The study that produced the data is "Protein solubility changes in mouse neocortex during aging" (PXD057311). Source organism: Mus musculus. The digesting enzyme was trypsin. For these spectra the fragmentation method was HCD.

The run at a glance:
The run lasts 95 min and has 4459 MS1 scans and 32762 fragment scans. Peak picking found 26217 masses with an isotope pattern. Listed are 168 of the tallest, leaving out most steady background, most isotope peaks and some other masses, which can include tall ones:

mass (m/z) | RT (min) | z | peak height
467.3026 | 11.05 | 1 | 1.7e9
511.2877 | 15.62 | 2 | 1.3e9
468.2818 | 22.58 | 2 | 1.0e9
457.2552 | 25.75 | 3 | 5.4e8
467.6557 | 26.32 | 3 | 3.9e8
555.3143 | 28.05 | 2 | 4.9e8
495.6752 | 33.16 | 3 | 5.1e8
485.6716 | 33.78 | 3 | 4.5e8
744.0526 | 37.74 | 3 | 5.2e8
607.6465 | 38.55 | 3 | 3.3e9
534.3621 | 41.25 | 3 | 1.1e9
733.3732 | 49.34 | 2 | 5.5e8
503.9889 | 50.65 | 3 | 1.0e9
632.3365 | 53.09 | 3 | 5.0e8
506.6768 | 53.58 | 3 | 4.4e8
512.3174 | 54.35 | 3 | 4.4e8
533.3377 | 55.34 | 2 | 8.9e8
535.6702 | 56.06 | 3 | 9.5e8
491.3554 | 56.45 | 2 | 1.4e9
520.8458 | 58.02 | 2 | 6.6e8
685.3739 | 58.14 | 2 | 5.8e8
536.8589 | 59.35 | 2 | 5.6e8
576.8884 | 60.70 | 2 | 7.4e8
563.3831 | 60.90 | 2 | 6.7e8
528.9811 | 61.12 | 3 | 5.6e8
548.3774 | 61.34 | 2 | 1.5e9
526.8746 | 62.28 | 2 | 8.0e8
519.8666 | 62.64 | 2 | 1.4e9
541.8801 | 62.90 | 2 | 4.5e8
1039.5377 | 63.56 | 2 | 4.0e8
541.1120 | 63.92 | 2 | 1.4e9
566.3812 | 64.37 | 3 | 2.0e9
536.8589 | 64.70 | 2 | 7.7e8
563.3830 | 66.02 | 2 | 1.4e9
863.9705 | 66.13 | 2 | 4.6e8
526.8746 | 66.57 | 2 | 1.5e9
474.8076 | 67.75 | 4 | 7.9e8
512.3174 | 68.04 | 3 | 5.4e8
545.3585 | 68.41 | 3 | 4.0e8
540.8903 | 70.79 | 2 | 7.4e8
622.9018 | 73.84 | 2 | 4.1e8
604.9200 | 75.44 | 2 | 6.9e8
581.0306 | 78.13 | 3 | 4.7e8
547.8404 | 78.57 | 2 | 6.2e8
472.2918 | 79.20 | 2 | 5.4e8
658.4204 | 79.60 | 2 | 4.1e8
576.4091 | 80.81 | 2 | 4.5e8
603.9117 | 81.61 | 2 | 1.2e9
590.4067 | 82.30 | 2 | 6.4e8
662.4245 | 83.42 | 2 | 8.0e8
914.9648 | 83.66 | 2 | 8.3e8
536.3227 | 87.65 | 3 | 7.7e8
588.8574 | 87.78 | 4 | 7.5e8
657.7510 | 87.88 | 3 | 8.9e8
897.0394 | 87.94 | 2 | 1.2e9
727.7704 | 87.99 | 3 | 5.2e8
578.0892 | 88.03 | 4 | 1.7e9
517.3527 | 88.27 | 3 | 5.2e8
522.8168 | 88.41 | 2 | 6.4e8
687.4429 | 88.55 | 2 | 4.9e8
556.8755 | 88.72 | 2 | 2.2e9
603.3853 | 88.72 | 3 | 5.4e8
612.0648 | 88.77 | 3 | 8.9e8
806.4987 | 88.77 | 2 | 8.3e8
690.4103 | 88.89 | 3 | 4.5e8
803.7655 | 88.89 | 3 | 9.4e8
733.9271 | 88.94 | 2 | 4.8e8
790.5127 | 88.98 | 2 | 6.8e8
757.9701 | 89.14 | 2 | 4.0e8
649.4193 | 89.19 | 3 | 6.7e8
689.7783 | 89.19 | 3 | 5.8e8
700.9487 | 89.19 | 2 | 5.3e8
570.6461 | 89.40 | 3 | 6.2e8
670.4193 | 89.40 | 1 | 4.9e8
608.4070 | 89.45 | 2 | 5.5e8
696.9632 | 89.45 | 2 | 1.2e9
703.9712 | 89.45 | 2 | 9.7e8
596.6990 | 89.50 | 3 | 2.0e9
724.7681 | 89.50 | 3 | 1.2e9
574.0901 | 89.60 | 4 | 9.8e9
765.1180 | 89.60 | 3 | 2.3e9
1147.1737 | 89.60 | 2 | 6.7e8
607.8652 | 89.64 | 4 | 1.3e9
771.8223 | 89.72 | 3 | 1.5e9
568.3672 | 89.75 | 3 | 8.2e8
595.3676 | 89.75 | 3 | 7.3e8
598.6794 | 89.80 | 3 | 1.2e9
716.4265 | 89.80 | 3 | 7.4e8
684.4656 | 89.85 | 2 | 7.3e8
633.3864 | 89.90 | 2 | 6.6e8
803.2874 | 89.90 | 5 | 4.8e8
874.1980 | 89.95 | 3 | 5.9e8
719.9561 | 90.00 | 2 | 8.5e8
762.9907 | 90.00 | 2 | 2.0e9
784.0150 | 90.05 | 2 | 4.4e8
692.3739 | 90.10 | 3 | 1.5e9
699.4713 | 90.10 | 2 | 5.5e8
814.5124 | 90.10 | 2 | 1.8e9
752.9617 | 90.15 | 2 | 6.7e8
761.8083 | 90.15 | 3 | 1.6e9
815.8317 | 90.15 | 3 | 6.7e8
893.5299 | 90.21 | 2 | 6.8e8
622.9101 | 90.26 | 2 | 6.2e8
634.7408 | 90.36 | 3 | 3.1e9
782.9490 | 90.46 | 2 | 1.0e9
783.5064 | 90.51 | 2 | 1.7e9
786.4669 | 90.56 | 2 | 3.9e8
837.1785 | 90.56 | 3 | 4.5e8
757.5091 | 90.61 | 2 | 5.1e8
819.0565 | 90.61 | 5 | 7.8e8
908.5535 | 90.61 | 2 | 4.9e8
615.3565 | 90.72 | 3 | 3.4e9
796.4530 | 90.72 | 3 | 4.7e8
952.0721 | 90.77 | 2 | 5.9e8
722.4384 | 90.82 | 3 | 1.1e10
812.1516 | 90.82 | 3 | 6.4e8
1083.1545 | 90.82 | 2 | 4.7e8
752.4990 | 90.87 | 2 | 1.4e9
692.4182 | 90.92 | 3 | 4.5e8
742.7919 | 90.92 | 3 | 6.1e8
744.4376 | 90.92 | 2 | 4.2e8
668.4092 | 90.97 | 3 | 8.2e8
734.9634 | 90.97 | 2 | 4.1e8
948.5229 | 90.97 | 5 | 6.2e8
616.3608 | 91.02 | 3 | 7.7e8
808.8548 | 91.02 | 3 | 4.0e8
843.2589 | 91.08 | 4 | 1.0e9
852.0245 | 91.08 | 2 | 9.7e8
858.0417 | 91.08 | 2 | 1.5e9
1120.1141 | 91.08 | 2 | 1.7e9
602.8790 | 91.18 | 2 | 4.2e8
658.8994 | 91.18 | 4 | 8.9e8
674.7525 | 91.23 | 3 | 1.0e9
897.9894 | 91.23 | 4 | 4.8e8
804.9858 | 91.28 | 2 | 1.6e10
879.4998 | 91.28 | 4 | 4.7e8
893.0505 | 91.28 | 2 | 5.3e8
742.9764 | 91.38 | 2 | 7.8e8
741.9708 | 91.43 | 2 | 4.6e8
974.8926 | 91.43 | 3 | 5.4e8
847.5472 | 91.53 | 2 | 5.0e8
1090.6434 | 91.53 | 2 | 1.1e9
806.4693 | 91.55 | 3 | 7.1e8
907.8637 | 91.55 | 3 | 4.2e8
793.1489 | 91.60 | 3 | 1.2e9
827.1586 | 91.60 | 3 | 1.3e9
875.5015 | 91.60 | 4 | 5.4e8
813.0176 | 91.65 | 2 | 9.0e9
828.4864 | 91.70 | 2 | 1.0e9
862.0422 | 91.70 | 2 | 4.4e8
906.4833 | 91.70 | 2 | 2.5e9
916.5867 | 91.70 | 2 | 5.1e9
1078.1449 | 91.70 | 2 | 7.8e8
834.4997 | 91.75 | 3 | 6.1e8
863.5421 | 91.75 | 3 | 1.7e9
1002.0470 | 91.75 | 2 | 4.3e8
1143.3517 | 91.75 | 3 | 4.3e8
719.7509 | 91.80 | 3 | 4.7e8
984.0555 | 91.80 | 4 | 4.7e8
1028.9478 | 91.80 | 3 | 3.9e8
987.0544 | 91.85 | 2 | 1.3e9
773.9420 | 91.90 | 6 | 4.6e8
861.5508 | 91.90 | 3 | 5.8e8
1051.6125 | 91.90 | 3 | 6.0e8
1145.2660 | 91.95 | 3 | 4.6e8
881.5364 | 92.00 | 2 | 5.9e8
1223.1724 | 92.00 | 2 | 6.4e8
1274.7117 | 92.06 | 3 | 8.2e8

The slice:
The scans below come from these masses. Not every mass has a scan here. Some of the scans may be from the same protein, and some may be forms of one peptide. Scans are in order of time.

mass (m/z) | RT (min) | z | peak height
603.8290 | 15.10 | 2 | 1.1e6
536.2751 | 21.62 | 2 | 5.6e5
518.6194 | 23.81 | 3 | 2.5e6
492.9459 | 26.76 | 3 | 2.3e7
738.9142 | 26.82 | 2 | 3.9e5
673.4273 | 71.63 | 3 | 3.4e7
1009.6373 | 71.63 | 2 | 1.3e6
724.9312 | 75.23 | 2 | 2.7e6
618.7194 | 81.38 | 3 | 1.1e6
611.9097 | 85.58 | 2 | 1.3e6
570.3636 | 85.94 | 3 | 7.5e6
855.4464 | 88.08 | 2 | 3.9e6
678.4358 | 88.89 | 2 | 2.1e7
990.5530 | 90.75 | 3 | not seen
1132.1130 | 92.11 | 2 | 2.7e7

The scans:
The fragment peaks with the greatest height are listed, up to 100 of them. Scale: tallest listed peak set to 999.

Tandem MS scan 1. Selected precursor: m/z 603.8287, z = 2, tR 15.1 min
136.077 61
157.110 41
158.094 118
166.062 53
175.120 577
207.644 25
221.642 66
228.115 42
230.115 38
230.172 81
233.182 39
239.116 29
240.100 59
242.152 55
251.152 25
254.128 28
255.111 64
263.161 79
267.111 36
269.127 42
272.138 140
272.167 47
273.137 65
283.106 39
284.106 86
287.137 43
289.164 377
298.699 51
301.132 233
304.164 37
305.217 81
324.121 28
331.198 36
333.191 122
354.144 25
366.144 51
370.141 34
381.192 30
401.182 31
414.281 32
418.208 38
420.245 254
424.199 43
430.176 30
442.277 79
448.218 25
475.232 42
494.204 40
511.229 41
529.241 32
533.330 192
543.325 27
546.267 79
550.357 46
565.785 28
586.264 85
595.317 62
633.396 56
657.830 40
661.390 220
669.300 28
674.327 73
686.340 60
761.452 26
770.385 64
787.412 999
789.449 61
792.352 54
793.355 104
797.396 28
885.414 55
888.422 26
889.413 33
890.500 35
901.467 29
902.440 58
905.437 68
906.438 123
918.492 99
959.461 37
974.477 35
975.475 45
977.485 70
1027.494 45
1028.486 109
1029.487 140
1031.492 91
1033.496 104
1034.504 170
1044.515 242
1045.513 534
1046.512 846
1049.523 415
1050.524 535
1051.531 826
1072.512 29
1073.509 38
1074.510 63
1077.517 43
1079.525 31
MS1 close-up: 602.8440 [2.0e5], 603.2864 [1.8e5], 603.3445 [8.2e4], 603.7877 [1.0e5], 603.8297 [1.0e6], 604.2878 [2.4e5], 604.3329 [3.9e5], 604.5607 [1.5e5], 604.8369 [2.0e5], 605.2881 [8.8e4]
Best candidate: [TMTpro]-DLQQENR [99%]
Protein: Suppressor of IKBKE 1 (Sike1, Q9CPR7)
Fragment annotation: 157.11 is y1-H2O; 158.09 is y1-NH3; 175.12 is y1; 272.14 is y2-NH3; 289.16 is y2; 305.22 is whole tag; 401.18 is y3-NH3; 418.21 is y3; 420.25 is b1; 529.24 is y4-NH3; 533.33 is b2; 546.27 is y4; 595.32 is precursor-NH3 2+; 633.40 is a3; 661.39 is b3; 674.33 is y5; 761.45 is a4; 770.39 is y6-NH3; 787.41 is y6; 789.45 is b4; 890.50 is a5; 901.47 is b5-NH3; 918.49 is b5

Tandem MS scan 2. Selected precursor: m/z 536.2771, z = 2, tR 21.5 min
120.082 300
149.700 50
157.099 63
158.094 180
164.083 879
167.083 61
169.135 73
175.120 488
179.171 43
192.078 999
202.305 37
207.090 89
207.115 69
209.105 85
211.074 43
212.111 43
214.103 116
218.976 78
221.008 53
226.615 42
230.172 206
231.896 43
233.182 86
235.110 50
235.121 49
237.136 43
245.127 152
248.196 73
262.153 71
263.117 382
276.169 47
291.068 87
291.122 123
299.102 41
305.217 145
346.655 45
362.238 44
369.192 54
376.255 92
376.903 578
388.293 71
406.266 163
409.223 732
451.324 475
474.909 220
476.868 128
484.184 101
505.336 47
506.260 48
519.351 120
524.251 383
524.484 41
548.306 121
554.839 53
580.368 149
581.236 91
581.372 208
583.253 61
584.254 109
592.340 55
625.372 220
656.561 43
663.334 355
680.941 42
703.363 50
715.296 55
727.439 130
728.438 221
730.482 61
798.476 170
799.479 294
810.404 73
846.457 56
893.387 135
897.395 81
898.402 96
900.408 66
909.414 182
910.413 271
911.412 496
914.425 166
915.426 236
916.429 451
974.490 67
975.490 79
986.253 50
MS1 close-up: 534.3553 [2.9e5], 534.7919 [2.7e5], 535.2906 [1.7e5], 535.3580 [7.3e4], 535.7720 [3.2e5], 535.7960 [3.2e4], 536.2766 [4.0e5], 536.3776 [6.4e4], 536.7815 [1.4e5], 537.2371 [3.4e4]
Best candidate: [TMTpro]-AGDDFSR [95%]
Protein: Apoptosis regulator Bcl-2 (Bcl2, P10417)
Fragment annotation: 120.08 is F immonium; 158.09 is y1-NH3; 175.12 is y1; 245.13 is y2-NH3; 262.15 is y2; 305.22 is whole tag; 376.26 is b1; 409.22 is y3; 524.25 is y4; 548.31 is b3; 663.33 is b4; 810.40 is b5

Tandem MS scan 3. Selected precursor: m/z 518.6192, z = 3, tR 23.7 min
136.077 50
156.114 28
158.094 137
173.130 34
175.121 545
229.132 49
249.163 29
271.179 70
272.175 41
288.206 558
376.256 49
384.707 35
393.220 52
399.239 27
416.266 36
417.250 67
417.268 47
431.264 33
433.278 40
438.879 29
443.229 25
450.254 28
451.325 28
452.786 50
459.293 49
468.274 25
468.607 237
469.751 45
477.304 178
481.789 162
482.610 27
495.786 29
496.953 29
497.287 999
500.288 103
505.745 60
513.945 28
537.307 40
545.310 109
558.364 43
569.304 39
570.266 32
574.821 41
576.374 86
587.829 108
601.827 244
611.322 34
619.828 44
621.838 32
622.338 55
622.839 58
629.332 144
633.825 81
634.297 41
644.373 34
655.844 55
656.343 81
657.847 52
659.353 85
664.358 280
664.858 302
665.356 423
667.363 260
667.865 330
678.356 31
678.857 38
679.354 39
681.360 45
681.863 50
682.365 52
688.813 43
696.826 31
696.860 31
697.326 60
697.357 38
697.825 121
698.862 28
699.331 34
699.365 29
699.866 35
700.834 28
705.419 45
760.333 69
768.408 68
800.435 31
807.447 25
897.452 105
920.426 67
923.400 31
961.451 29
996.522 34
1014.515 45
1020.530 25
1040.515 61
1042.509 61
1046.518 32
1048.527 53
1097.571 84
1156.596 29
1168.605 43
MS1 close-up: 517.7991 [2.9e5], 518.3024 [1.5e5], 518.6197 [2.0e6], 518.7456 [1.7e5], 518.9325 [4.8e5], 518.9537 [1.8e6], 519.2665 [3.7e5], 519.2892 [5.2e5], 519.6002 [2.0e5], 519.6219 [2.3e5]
Best candidate: [TMTpro]-ATVEREM[Oxidation]ELR [99%]
Protein: ATPase family AAA domain-containing protein 3A (Atad3a, Q925I1)
Fragment annotation: 158.09 is y1-NH3; 175.12 is y1; 271.18 is y2-NH3; 288.21 is y2; 376.26 is b1; 399.24 is y3-H2O; 417.25 is y3; 431.26 is b5 2+; 459.29 is b2-H2O; 477.30 is b2; 495.79 is b6 2+; 497.29 is precursor-CH4SO 3+; 500.29 is y4-CH4SO; 558.36 is b3-H2O; 569.30 is b7 2+; 576.37 is b3; 629.33 is y5-CH4SO; 633.83 is b8 2+; 681.36 is b9-H2O 2+; 681.86 is b9-H2O 2+ 13C; 682.37 is b9-H2O 2+ 13C2; 705.42 is b4; 961.45 is y7-NH3

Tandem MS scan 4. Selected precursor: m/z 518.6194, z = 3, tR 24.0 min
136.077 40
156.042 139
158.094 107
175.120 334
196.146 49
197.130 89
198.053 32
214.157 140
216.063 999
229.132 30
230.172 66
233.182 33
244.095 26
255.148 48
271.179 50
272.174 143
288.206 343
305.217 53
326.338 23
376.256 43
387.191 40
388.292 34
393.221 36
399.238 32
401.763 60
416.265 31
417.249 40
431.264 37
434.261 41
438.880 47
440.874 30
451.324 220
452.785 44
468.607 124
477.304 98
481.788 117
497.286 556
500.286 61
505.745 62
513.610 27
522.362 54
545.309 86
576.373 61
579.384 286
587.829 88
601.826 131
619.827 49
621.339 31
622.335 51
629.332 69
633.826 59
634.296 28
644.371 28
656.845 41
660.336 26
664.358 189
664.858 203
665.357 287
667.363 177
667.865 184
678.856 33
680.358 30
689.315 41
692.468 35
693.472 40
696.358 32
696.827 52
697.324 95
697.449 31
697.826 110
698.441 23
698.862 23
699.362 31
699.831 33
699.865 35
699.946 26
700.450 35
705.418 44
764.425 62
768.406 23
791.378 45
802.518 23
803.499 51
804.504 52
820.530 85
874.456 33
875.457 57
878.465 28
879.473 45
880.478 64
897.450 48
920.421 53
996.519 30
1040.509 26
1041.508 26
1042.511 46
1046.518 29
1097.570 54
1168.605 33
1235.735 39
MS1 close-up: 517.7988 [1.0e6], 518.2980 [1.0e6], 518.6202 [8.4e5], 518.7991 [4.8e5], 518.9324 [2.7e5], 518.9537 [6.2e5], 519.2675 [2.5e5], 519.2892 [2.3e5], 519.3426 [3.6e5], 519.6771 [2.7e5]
The same precursor as scan 3 and at about the same time. The peaks in common include that scan's b2, b3, b4, b5 2+, b8 2+, y1, y2 and y3.
Best candidate: [TMTpro]-ATVEREM[Oxidation]ELR [90%]
Protein: ATPase family AAA domain-containing protein 3A (Atad3a, Q925I1)
Fragment annotation: 158.09 is y1-NH3; 175.12 is y1; 271.18 is y2-NH3; 288.21 is y2; 305.22 is whole tag; 376.26 is b1; 399.24 is y3-H2O; 417.25 is y3; 431.26 is b5 2+; 477.30 is b2; 497.29 is precursor-CH4SO 3+; 500.29 is y4-CH4SO; 576.37 is b3; 629.33 is y5-CH4SO; 633.83 is b8 2+; 705.42 is b4

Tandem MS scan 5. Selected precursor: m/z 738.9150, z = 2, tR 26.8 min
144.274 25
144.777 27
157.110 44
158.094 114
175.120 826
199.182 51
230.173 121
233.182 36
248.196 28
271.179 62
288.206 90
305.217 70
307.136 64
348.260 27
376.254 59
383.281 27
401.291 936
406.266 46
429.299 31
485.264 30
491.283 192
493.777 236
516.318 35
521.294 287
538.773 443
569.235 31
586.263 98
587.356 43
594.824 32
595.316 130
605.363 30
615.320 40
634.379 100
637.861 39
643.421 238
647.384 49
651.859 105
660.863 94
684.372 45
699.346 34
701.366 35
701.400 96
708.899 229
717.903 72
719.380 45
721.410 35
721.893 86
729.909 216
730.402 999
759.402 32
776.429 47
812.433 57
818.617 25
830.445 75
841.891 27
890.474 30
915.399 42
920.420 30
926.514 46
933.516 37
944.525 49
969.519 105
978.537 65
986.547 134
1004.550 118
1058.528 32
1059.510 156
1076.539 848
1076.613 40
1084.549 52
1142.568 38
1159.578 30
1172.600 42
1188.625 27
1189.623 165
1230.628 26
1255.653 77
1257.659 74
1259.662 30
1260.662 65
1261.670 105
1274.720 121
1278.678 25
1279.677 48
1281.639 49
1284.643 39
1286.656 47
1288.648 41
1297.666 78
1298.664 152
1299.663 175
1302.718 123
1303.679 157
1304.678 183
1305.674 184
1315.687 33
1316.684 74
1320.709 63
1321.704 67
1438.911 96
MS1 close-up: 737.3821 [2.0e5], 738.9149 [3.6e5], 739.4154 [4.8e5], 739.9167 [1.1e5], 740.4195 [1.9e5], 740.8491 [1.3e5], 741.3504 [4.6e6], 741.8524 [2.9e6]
Best candidate: [TMTpro]-ADRENADIIR [99%]
Protein: ATPase family AAA domain-containing protein 3A (Atad3a, Q925I1)
Fragment annotation: 157.11 is y1-H2O; 158.09 is y1-NH3; 175.12 is y1; 271.18 is y2-NH3; 288.21 is y2; 305.22 is whole tag; 348.26 is a1; 376.25 is b1; 383.28 is y3-H2O; 401.29 is y3; 485.26 is y8-NH3 2+; 491.28 is b2; 493.78 is y8 2+; 516.32 is y4; 538.77 is b7 2+; 587.36 is y5; 595.32 is b8 2+; 647.38 is b3; 651.86 is b9 2+; 684.37 is y6-NH3; 701.40 is y6; 729.91 is precursor-H2O 2+; 730.40 is precursor-NH3 2+; 759.40 is b4-NH3; 776.43 is b4; 812.43 is y7-H2O; 830.45 is y7; 890.47 is b5; 969.52 is y8-NH3; 986.55 is y8; 1058.53 is b7-H2O; 1059.51 is b7-NH3; 1076.54 is b7; 1084.55 is y9-NH3; 1172.60 is b8-NH3; 1189.62 is b8; 1274.72 is a9; 1302.72 is b9

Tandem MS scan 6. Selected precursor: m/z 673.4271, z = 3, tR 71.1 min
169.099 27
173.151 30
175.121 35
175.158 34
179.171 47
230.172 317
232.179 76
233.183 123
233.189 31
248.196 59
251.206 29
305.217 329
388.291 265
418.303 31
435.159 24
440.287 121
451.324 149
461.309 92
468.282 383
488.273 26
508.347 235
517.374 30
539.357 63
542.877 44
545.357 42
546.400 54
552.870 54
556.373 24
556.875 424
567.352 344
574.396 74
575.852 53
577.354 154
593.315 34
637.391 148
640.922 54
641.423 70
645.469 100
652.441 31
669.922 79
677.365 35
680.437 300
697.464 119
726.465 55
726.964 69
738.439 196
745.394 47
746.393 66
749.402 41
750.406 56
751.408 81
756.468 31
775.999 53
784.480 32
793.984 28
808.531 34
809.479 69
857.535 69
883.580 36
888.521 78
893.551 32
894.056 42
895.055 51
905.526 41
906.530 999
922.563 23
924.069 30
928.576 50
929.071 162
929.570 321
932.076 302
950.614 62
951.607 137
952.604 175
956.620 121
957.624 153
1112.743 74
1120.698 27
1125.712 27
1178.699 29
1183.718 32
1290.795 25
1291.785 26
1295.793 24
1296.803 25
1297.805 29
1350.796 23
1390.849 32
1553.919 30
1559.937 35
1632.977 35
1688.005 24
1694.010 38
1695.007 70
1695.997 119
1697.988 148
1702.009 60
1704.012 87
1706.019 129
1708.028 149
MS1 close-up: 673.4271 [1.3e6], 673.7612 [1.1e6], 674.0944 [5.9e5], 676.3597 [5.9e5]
Best candidate: [TMTpro]-YVLK[TMTpro]PATEGK[TMTpro] [99%]
Protein: ATPase family AAA domain-containing protein 3A (Atad3a, Q925I1)
Fragment annotation: 305.22 is whole tag; 440.29 is a1; 451.32 is y1; 468.28 is b1; 508.35 is y2; 539.36 is a2; 556.88 is b4 2+; 567.35 is b2; 637.39 is y3; 640.92 is b6 2+; 641.42 is b6 2+ 13C; 645.47 is int VLK[TMTpro]; 652.44 is a3; 669.92 is y7 2+; 680.44 is b3; 726.47 is y8 2+; 726.96 is y8 2+ 13C; 738.44 is y4; 776.00 is y9 2+; 784.48 is b9 2+; 809.48 is y5; 888.52 is y6-H2O; 906.53 is y6; 1112.74 is b4

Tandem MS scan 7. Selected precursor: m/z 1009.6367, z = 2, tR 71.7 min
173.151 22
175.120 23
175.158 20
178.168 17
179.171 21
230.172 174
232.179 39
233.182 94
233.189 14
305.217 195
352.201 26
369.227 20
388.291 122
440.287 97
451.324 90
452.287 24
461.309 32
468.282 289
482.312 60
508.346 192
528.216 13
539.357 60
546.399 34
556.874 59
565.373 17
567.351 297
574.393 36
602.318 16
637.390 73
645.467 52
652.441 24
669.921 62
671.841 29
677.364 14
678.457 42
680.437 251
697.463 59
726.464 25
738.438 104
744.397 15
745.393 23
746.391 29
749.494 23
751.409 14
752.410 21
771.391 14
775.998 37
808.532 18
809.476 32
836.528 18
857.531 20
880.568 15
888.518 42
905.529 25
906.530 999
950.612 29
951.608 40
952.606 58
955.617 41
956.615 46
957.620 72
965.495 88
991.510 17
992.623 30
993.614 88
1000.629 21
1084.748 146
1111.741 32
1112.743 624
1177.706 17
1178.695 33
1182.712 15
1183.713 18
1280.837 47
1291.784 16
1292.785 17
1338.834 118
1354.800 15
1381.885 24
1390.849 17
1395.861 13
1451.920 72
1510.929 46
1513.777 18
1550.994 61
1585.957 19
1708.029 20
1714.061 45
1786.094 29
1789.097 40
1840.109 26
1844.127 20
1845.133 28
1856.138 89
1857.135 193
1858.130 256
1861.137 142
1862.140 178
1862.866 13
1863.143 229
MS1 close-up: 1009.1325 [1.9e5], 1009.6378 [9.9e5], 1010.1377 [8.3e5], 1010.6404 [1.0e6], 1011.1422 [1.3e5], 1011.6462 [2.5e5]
The same neutral mass as scan 6, in a different charge state. The peaks in common include scan 6's y2, y3, y4, y5, y6, y7 2+, y8 2+ and y9 2+.
Best candidate: [TMTpro]-YVLK[TMTpro]PATEGK[TMTpro] [99%]
Protein: ATPase family AAA domain-containing protein 3A (Atad3a, Q925I1)
Fragment annotation: 305.22 is whole tag; 440.29 is a1; 451.32 is y1; 468.28 is b1; 508.35 is y2; 539.36 is a2; 546.40 is int LK[TMTpro]; 567.35 is b2; 637.39 is y3; 645.47 is int VLK[TMTpro]; 652.44 is a3; 669.92 is y7 2+; 680.44 is b3; 726.46 is y8 2+; 738.44 is y4; 776.00 is y9 2+; 809.48 is y5; 888.52 is y6-H2O; 906.53 is y6; 1000.63 is precursor-H2O 2+; 1084.75 is a4; 1112.74 is b4; 1280.84 is b6; 1338.83 is y7; 1381.89 is b7; 1451.92 is y8; 1510.93 is b8; 1550.99 is y9

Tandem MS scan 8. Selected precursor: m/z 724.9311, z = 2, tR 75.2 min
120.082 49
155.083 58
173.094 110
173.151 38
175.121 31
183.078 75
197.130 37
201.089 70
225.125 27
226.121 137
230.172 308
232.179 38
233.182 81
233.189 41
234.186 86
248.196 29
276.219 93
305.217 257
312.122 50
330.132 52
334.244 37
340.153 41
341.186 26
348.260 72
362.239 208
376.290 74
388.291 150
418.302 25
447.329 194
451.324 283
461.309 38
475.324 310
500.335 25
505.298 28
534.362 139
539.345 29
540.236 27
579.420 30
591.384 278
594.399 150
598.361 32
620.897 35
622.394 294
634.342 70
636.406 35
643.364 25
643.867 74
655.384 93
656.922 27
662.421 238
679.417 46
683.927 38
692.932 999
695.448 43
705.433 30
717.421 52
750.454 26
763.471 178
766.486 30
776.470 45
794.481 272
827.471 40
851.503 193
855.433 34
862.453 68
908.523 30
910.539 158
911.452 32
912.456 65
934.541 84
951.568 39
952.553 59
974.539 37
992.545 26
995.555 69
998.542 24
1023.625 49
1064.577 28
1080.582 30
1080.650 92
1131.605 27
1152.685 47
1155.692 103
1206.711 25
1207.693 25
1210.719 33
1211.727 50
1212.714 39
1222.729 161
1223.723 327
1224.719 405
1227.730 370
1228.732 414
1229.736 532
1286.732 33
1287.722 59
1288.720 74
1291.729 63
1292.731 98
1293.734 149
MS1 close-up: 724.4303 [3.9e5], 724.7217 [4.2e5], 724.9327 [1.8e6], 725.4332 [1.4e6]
Best candidate: [TMTpro]-GLFTAGM[Oxidation]K[TMTpro] [99%]
Protein: Phosphatidate cytidylyltransferase, mitochondrial (Tamm41, Q3TUH1)
Fragment annotation: 120.08 is F immonium; 305.22 is whole tag; 334.24 is a1; 362.24 is b1; 447.33 is a2; 451.32 is y1; 475.32 is b2; 534.36 is y2-CH4SO; 591.38 is y3-CH4SO; 594.40 is a3; 598.36 is y2; 622.39 is b3; 655.38 is y3; 662.42 is y4-CH4SO; 692.93 is precursor-CH4SO 2+; 705.43 is b4-H2O; 763.47 is y5-CH4SO; 766.49 is a5; 776.47 is b5-H2O; 794.48 is b5; 827.47 is y5; 851.50 is b6; 910.54 is y6-CH4SO; 934.54 is b7-CH4SO; 974.54 is y6; 998.54 is b7; 1023.63 is y7-CH4SO

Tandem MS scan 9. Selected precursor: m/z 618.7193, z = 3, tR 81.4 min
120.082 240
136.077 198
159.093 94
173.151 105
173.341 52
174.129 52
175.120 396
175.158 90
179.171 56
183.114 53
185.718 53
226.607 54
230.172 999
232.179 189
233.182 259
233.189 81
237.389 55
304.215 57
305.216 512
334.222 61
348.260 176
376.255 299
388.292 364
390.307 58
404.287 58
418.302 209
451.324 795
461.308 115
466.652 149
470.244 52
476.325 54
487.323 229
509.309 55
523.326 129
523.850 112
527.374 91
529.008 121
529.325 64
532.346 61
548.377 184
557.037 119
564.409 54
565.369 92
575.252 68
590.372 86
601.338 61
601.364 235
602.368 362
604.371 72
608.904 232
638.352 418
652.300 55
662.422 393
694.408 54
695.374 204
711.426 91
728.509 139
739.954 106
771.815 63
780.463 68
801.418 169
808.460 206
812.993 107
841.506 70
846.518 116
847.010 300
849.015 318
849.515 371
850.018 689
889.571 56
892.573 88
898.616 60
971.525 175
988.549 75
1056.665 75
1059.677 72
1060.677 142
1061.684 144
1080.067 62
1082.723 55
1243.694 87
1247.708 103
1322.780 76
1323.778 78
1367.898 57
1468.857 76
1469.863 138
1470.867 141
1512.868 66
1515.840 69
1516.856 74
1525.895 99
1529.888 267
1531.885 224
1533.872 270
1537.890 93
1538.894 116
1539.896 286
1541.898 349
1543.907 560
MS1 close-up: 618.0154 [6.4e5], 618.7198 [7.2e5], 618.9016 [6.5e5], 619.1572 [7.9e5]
Best candidate: [TMTpro]-AFDGLYK[TMTpro]K[TMTpro] [99%]
Protein: Semaphorin-4B (Sema4b, Q62179)
Fragment annotation: 120.08 is F immonium; 136.08 is Y immonium; 305.22 is whole tag; 348.26 is a1; 376.26 is b1; 451.32 is y1; 523.33 is b2; 523.85 is y3 2+; 608.90 is y5 2+; 638.35 is b3; 695.37 is b4; 739.95 is y7 2+; 780.46 is a5; 808.46 is b5; 971.53 is b6

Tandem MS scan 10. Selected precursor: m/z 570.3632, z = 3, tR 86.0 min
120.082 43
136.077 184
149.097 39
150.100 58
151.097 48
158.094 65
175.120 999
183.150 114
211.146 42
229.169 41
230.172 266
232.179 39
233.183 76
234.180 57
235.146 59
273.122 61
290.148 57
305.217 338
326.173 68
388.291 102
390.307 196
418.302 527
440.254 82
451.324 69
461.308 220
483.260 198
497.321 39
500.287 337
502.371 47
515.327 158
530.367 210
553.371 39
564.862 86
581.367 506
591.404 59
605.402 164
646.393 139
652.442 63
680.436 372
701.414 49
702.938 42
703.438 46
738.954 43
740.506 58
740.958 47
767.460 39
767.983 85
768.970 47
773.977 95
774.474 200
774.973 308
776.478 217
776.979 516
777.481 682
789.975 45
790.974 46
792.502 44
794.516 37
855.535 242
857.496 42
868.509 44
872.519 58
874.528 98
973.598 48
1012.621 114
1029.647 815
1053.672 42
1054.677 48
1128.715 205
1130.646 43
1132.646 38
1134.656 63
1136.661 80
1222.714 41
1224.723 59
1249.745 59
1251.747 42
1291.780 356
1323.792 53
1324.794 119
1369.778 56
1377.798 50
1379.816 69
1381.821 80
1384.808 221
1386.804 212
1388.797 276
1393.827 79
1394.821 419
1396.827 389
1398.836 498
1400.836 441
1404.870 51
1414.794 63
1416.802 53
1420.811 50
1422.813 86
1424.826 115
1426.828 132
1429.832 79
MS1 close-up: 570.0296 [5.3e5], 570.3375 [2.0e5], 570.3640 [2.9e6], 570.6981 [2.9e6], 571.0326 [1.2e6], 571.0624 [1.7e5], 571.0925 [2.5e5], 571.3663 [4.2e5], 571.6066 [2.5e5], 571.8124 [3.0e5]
Best candidate: [TMTpro]-IYVPK[TMTpro]PLDR [99%]
Protein: Protein O-glucosyltransferase 3 (Poglut3, G5E897)
Fragment annotation: 136.08 is Y immonium; 158.09 is y1-NH3; 175.12 is y1; 183.15 is int PL-CO; 211.15 is int PL; 273.12 is y2-NH3; 290.15 is y2; 305.22 is whole tag; 326.17 is int PLD; 390.31 is a1; 418.30 is b1; 483.26 is y4-NH3; 500.29 is y4; 502.37 is int PK[TMTpro]-CO; 515.33 is y6 2+; 530.37 is int PK[TMTpro]; 553.37 is a2; 564.86 is y7 2+; 581.37 is b2; 605.40 is b5 2+; 646.39 is y8 2+; 652.44 is a3; 680.44 is b3; 740.51 is int PK[TMTpro]PL; 767.98 is b8 2+; 792.50 is int YVPK[TMTpro]; 855.54 is int PK[TMTpro]PLD; 1012.62 is y6-NH3; 1029.65 is y6; 1128.72 is y7; 1291.78 is y8

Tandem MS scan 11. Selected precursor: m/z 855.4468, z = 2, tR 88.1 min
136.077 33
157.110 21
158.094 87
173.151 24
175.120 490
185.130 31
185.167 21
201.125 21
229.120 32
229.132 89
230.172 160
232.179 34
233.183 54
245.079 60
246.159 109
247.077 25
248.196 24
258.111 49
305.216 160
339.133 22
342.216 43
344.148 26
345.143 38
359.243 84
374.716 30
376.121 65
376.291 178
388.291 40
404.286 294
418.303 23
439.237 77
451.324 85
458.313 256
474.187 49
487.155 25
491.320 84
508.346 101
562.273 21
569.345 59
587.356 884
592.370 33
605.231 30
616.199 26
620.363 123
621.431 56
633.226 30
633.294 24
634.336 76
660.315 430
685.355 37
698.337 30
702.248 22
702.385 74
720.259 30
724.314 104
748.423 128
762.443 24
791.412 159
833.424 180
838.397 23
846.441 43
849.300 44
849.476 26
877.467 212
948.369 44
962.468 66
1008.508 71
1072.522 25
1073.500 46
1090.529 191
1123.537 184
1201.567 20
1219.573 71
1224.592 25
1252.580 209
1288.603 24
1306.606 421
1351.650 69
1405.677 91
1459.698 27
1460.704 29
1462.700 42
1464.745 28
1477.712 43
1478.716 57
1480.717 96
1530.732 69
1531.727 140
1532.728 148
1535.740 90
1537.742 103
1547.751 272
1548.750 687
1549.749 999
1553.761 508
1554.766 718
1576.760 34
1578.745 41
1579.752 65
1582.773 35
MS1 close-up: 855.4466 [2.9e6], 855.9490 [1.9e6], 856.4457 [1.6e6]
Best candidate: [TMTpro]-VSEQEMDEVIAR [99%]
Protein: PDZ domain-containing protein 2 (Pdzd2, E9Q1M1)
Fragment annotation: 157.11 is y1-H2O; 158.09 is y1-NH3; 175.12 is y1; 185.13 is int IA; 201.13 is int EV-CO; 229.12 is int EV; 229.13 is y2-NH3; 245.08 is int DE; 246.16 is y2; 247.08 is int MD; 258.11 is int EQ; 305.22 is whole tag; 342.22 is y3-NH3; 344.15 is int DEV; 345.14 is int SEQ; 359.24 is y3; 376.12 is int EMD; 376.29 is a1; 404.29 is b1; 458.31 is y4; 474.19 is int SEQE; 491.32 is b2; 569.35 is y5-H2O; 587.36 is y5; 592.37 is a3; 620.36 is b3; 685.36 is y6-NH3; 702.39 is y6; 748.42 is b4; 833.42 is y7; 846.44 is precursor-H2O 2+; 849.48 is a5; 877.47 is b5; 962.47 is y8; 1008.51 is b6; 1072.52 is y9-H2O; 1073.50 is y9-NH3; 1090.53 is y9; 1123.54 is b7; 1201.57 is y10-H2O; 1219.57 is y10; 1224.59 is a8; 1252.58 is b8; 1288.60 is y11-H2O; 1306.61 is y11; 1351.65 is b9; 1464.75 is b10

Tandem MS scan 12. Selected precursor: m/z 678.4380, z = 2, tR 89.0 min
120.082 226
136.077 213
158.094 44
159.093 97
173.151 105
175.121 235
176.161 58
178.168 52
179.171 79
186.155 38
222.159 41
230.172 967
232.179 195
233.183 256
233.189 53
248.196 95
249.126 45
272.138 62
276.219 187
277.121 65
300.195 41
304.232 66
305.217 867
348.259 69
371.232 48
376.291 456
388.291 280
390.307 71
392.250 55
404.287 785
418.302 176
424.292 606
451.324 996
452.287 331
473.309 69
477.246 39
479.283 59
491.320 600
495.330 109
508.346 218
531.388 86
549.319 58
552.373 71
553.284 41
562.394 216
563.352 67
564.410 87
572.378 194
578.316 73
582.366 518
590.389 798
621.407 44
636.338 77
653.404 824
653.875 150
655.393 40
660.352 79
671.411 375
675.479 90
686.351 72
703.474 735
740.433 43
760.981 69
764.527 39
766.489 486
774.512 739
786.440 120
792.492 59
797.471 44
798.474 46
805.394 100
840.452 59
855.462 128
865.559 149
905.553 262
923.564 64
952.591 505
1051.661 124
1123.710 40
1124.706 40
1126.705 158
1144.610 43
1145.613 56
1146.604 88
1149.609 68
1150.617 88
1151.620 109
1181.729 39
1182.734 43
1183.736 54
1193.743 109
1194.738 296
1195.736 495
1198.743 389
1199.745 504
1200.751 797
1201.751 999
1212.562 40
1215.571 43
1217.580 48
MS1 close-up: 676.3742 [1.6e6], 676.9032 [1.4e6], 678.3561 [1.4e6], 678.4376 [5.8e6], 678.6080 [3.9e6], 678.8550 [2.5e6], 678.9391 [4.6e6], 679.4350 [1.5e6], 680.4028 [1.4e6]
Best candidate: [TMTpro]-VSVIAMK[TMTpro] [99%]
Protein: Tenascin (Tnc, Q80YX1)
Fragment annotation: 300.20 is int SVI; 305.22 is whole tag; 371.23 is int SVIA; 376.29 is a1; 404.29 is b1; 451.32 is y1; 473.31 is b2-H2O; 491.32 is b2; 562.39 is a3; 572.38 is b3-H2O; 582.37 is y2; 590.39 is b3; 653.40 is y3; 675.48 is a4; 703.47 is b4; 766.49 is y4; 774.51 is b5; 865.56 is y5; 905.55 is b6; 952.59 is y6

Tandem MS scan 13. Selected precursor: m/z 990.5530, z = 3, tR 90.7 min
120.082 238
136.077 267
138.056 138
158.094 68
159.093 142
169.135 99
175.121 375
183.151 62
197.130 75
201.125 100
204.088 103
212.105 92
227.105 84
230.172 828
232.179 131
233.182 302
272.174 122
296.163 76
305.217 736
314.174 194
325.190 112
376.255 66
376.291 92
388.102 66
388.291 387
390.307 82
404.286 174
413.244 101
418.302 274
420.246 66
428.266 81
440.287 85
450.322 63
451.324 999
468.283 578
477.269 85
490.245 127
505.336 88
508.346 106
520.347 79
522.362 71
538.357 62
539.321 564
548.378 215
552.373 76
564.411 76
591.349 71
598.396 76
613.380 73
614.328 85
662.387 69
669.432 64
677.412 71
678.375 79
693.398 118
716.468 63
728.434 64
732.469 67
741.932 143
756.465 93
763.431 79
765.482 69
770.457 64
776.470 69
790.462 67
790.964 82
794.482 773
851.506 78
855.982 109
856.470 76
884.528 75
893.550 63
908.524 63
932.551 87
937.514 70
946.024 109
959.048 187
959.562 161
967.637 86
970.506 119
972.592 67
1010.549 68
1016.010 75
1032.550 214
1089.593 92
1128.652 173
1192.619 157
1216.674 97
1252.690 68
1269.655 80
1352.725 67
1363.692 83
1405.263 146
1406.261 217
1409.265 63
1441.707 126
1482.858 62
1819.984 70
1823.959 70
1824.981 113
Best candidate: [TMTpro]-SK[TMTpro]SGSGLQEPMMPFGASAFK[TMTpro] [98%]
Protein: Serine/threonine-protein kinase PAK 5 (Pak5, Q8C015)
Fragment annotation: 120.08 is F immonium; 305.22 is whole tag; 451.32 is y1; 598.40 is y2; 613.38 is b7 2+; 669.43 is y3; 677.41 is b8 2+; 741.93 is b9 2+; 756.47 is y4; 790.46 is b10 2+; 790.96 is b10 2+ 13C; 855.98 is b11 2+; 884.53 is y6; 1128.65 is y8; 1482.86 is b9; 1824.98 is b12-NH3

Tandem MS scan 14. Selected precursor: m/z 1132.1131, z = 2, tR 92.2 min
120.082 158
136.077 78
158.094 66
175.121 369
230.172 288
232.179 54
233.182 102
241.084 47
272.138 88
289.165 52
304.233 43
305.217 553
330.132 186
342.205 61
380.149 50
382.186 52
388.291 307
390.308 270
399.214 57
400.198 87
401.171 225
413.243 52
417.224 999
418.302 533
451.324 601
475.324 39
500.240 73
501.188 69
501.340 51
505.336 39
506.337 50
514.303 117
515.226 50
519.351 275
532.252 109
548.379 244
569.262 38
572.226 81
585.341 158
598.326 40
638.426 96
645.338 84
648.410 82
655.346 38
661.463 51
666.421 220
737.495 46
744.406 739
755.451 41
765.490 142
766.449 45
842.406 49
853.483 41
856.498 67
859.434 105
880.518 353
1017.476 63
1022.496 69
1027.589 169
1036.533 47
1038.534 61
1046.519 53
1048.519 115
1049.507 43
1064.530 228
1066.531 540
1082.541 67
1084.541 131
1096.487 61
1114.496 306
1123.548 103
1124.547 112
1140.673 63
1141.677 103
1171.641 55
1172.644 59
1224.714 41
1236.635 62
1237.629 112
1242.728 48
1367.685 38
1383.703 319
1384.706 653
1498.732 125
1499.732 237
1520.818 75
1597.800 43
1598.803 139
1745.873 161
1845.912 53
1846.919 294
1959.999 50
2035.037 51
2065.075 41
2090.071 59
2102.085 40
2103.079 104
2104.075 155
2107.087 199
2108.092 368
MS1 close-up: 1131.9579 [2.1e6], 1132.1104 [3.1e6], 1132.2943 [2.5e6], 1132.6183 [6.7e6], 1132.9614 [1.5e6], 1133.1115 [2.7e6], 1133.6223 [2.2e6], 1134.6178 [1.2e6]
Best candidate: [TMTpro]-LTFVDFLTYDVLDQNR [99%]
Protein: Glutathione S-transferase Mu 5 (Gstm5, P48774)
Fragment annotation: 120.08 is F immonium; 136.08 is Y immonium; 158.09 is y1-NH3; 175.12 is y1; 272.14 is y2-NH3; 289.17 is y2; 305.22 is whole tag; 380.15 is int TYD; 390.31 is a1; 399.21 is y3-H2O; 400.20 is y3-NH3; 417.22 is y3; 418.30 is b1; 501.34 is b2-H2O; 515.23 is y4-NH3; 519.35 is b2; 532.25 is y4; 638.43 is a3; 645.34 is y5; 648.41 is b3-H2O; 666.42 is b3; 737.50 is a4; 744.41 is y6; 765.49 is b4; 842.41 is y7-NH3; 859.43 is y7; 880.52 is b5; 1022.50 is y8; 1027.59 is b6; 1123.55 is y9; 1124.55 is y9 13C; 1140.67 is b7; 1236.64 is y10; 1383.70 is y11; 1498.73 is y12; 1597.80 is y13; 1845.91 is y15

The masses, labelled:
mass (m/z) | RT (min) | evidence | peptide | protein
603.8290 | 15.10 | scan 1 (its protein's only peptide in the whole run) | [TMTpro]-DLQQENR | Sike1 (rests on one peptide)
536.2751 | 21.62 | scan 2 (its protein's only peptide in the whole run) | [TMTpro]-AGDDFSR | Bcl2 (rests on one peptide)
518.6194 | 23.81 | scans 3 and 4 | [TMTpro]-ATVEREM[Oxidation]ELR | Atad3a
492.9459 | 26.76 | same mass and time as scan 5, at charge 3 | [TMTpro]-ADRENADIIR | Atad3a
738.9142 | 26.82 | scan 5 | [TMTpro]-ADRENADIIR | Atad3a
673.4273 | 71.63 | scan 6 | [TMTpro]-YVLK[TMTpro]PATEGK[TMTpro] | Atad3a
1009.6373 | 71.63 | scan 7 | [TMTpro]-YVLK[TMTpro]PATEGK[TMTpro] | Atad3a
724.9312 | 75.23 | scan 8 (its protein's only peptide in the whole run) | [TMTpro]-GLFTAGM[Oxidation]K[TMTpro] | Tamm41 (rests on one peptide)
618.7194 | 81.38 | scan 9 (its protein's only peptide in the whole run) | [TMTpro]-AFDGLYK[TMTpro]K[TMTpro] | Sema4b (rests on one peptide)
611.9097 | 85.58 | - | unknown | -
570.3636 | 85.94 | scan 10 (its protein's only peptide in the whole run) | [TMTpro]-IYVPK[TMTpro]PLDR | Poglut3 (rests on one peptide)
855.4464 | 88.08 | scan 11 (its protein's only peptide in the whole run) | [TMTpro]-VSEQEMDEVIAR | Pdzd2 (rests on one peptide)
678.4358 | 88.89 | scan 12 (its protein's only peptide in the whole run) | [TMTpro]-VSVIAMK[TMTpro] | Tnc (rests on one peptide)
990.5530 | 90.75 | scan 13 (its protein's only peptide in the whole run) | [TMTpro]-SK[TMTpro]SGSGLQEPMMPFGASAFK[TMTpro] | Pak5 (rests on one peptide)
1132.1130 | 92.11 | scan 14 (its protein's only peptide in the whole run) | [TMTpro]-LTFVDFLTYDVLDQNR | Gstm5 (rests on one peptide)

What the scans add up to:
- Scans 3, 4, 5, 6 and 7: 3 peptides of ATPase family AAA domain-containing protein 3A (Atad3a, Q925I1). These scans cover residues 171-180, 198-207 and 491-500 of its 591 residues.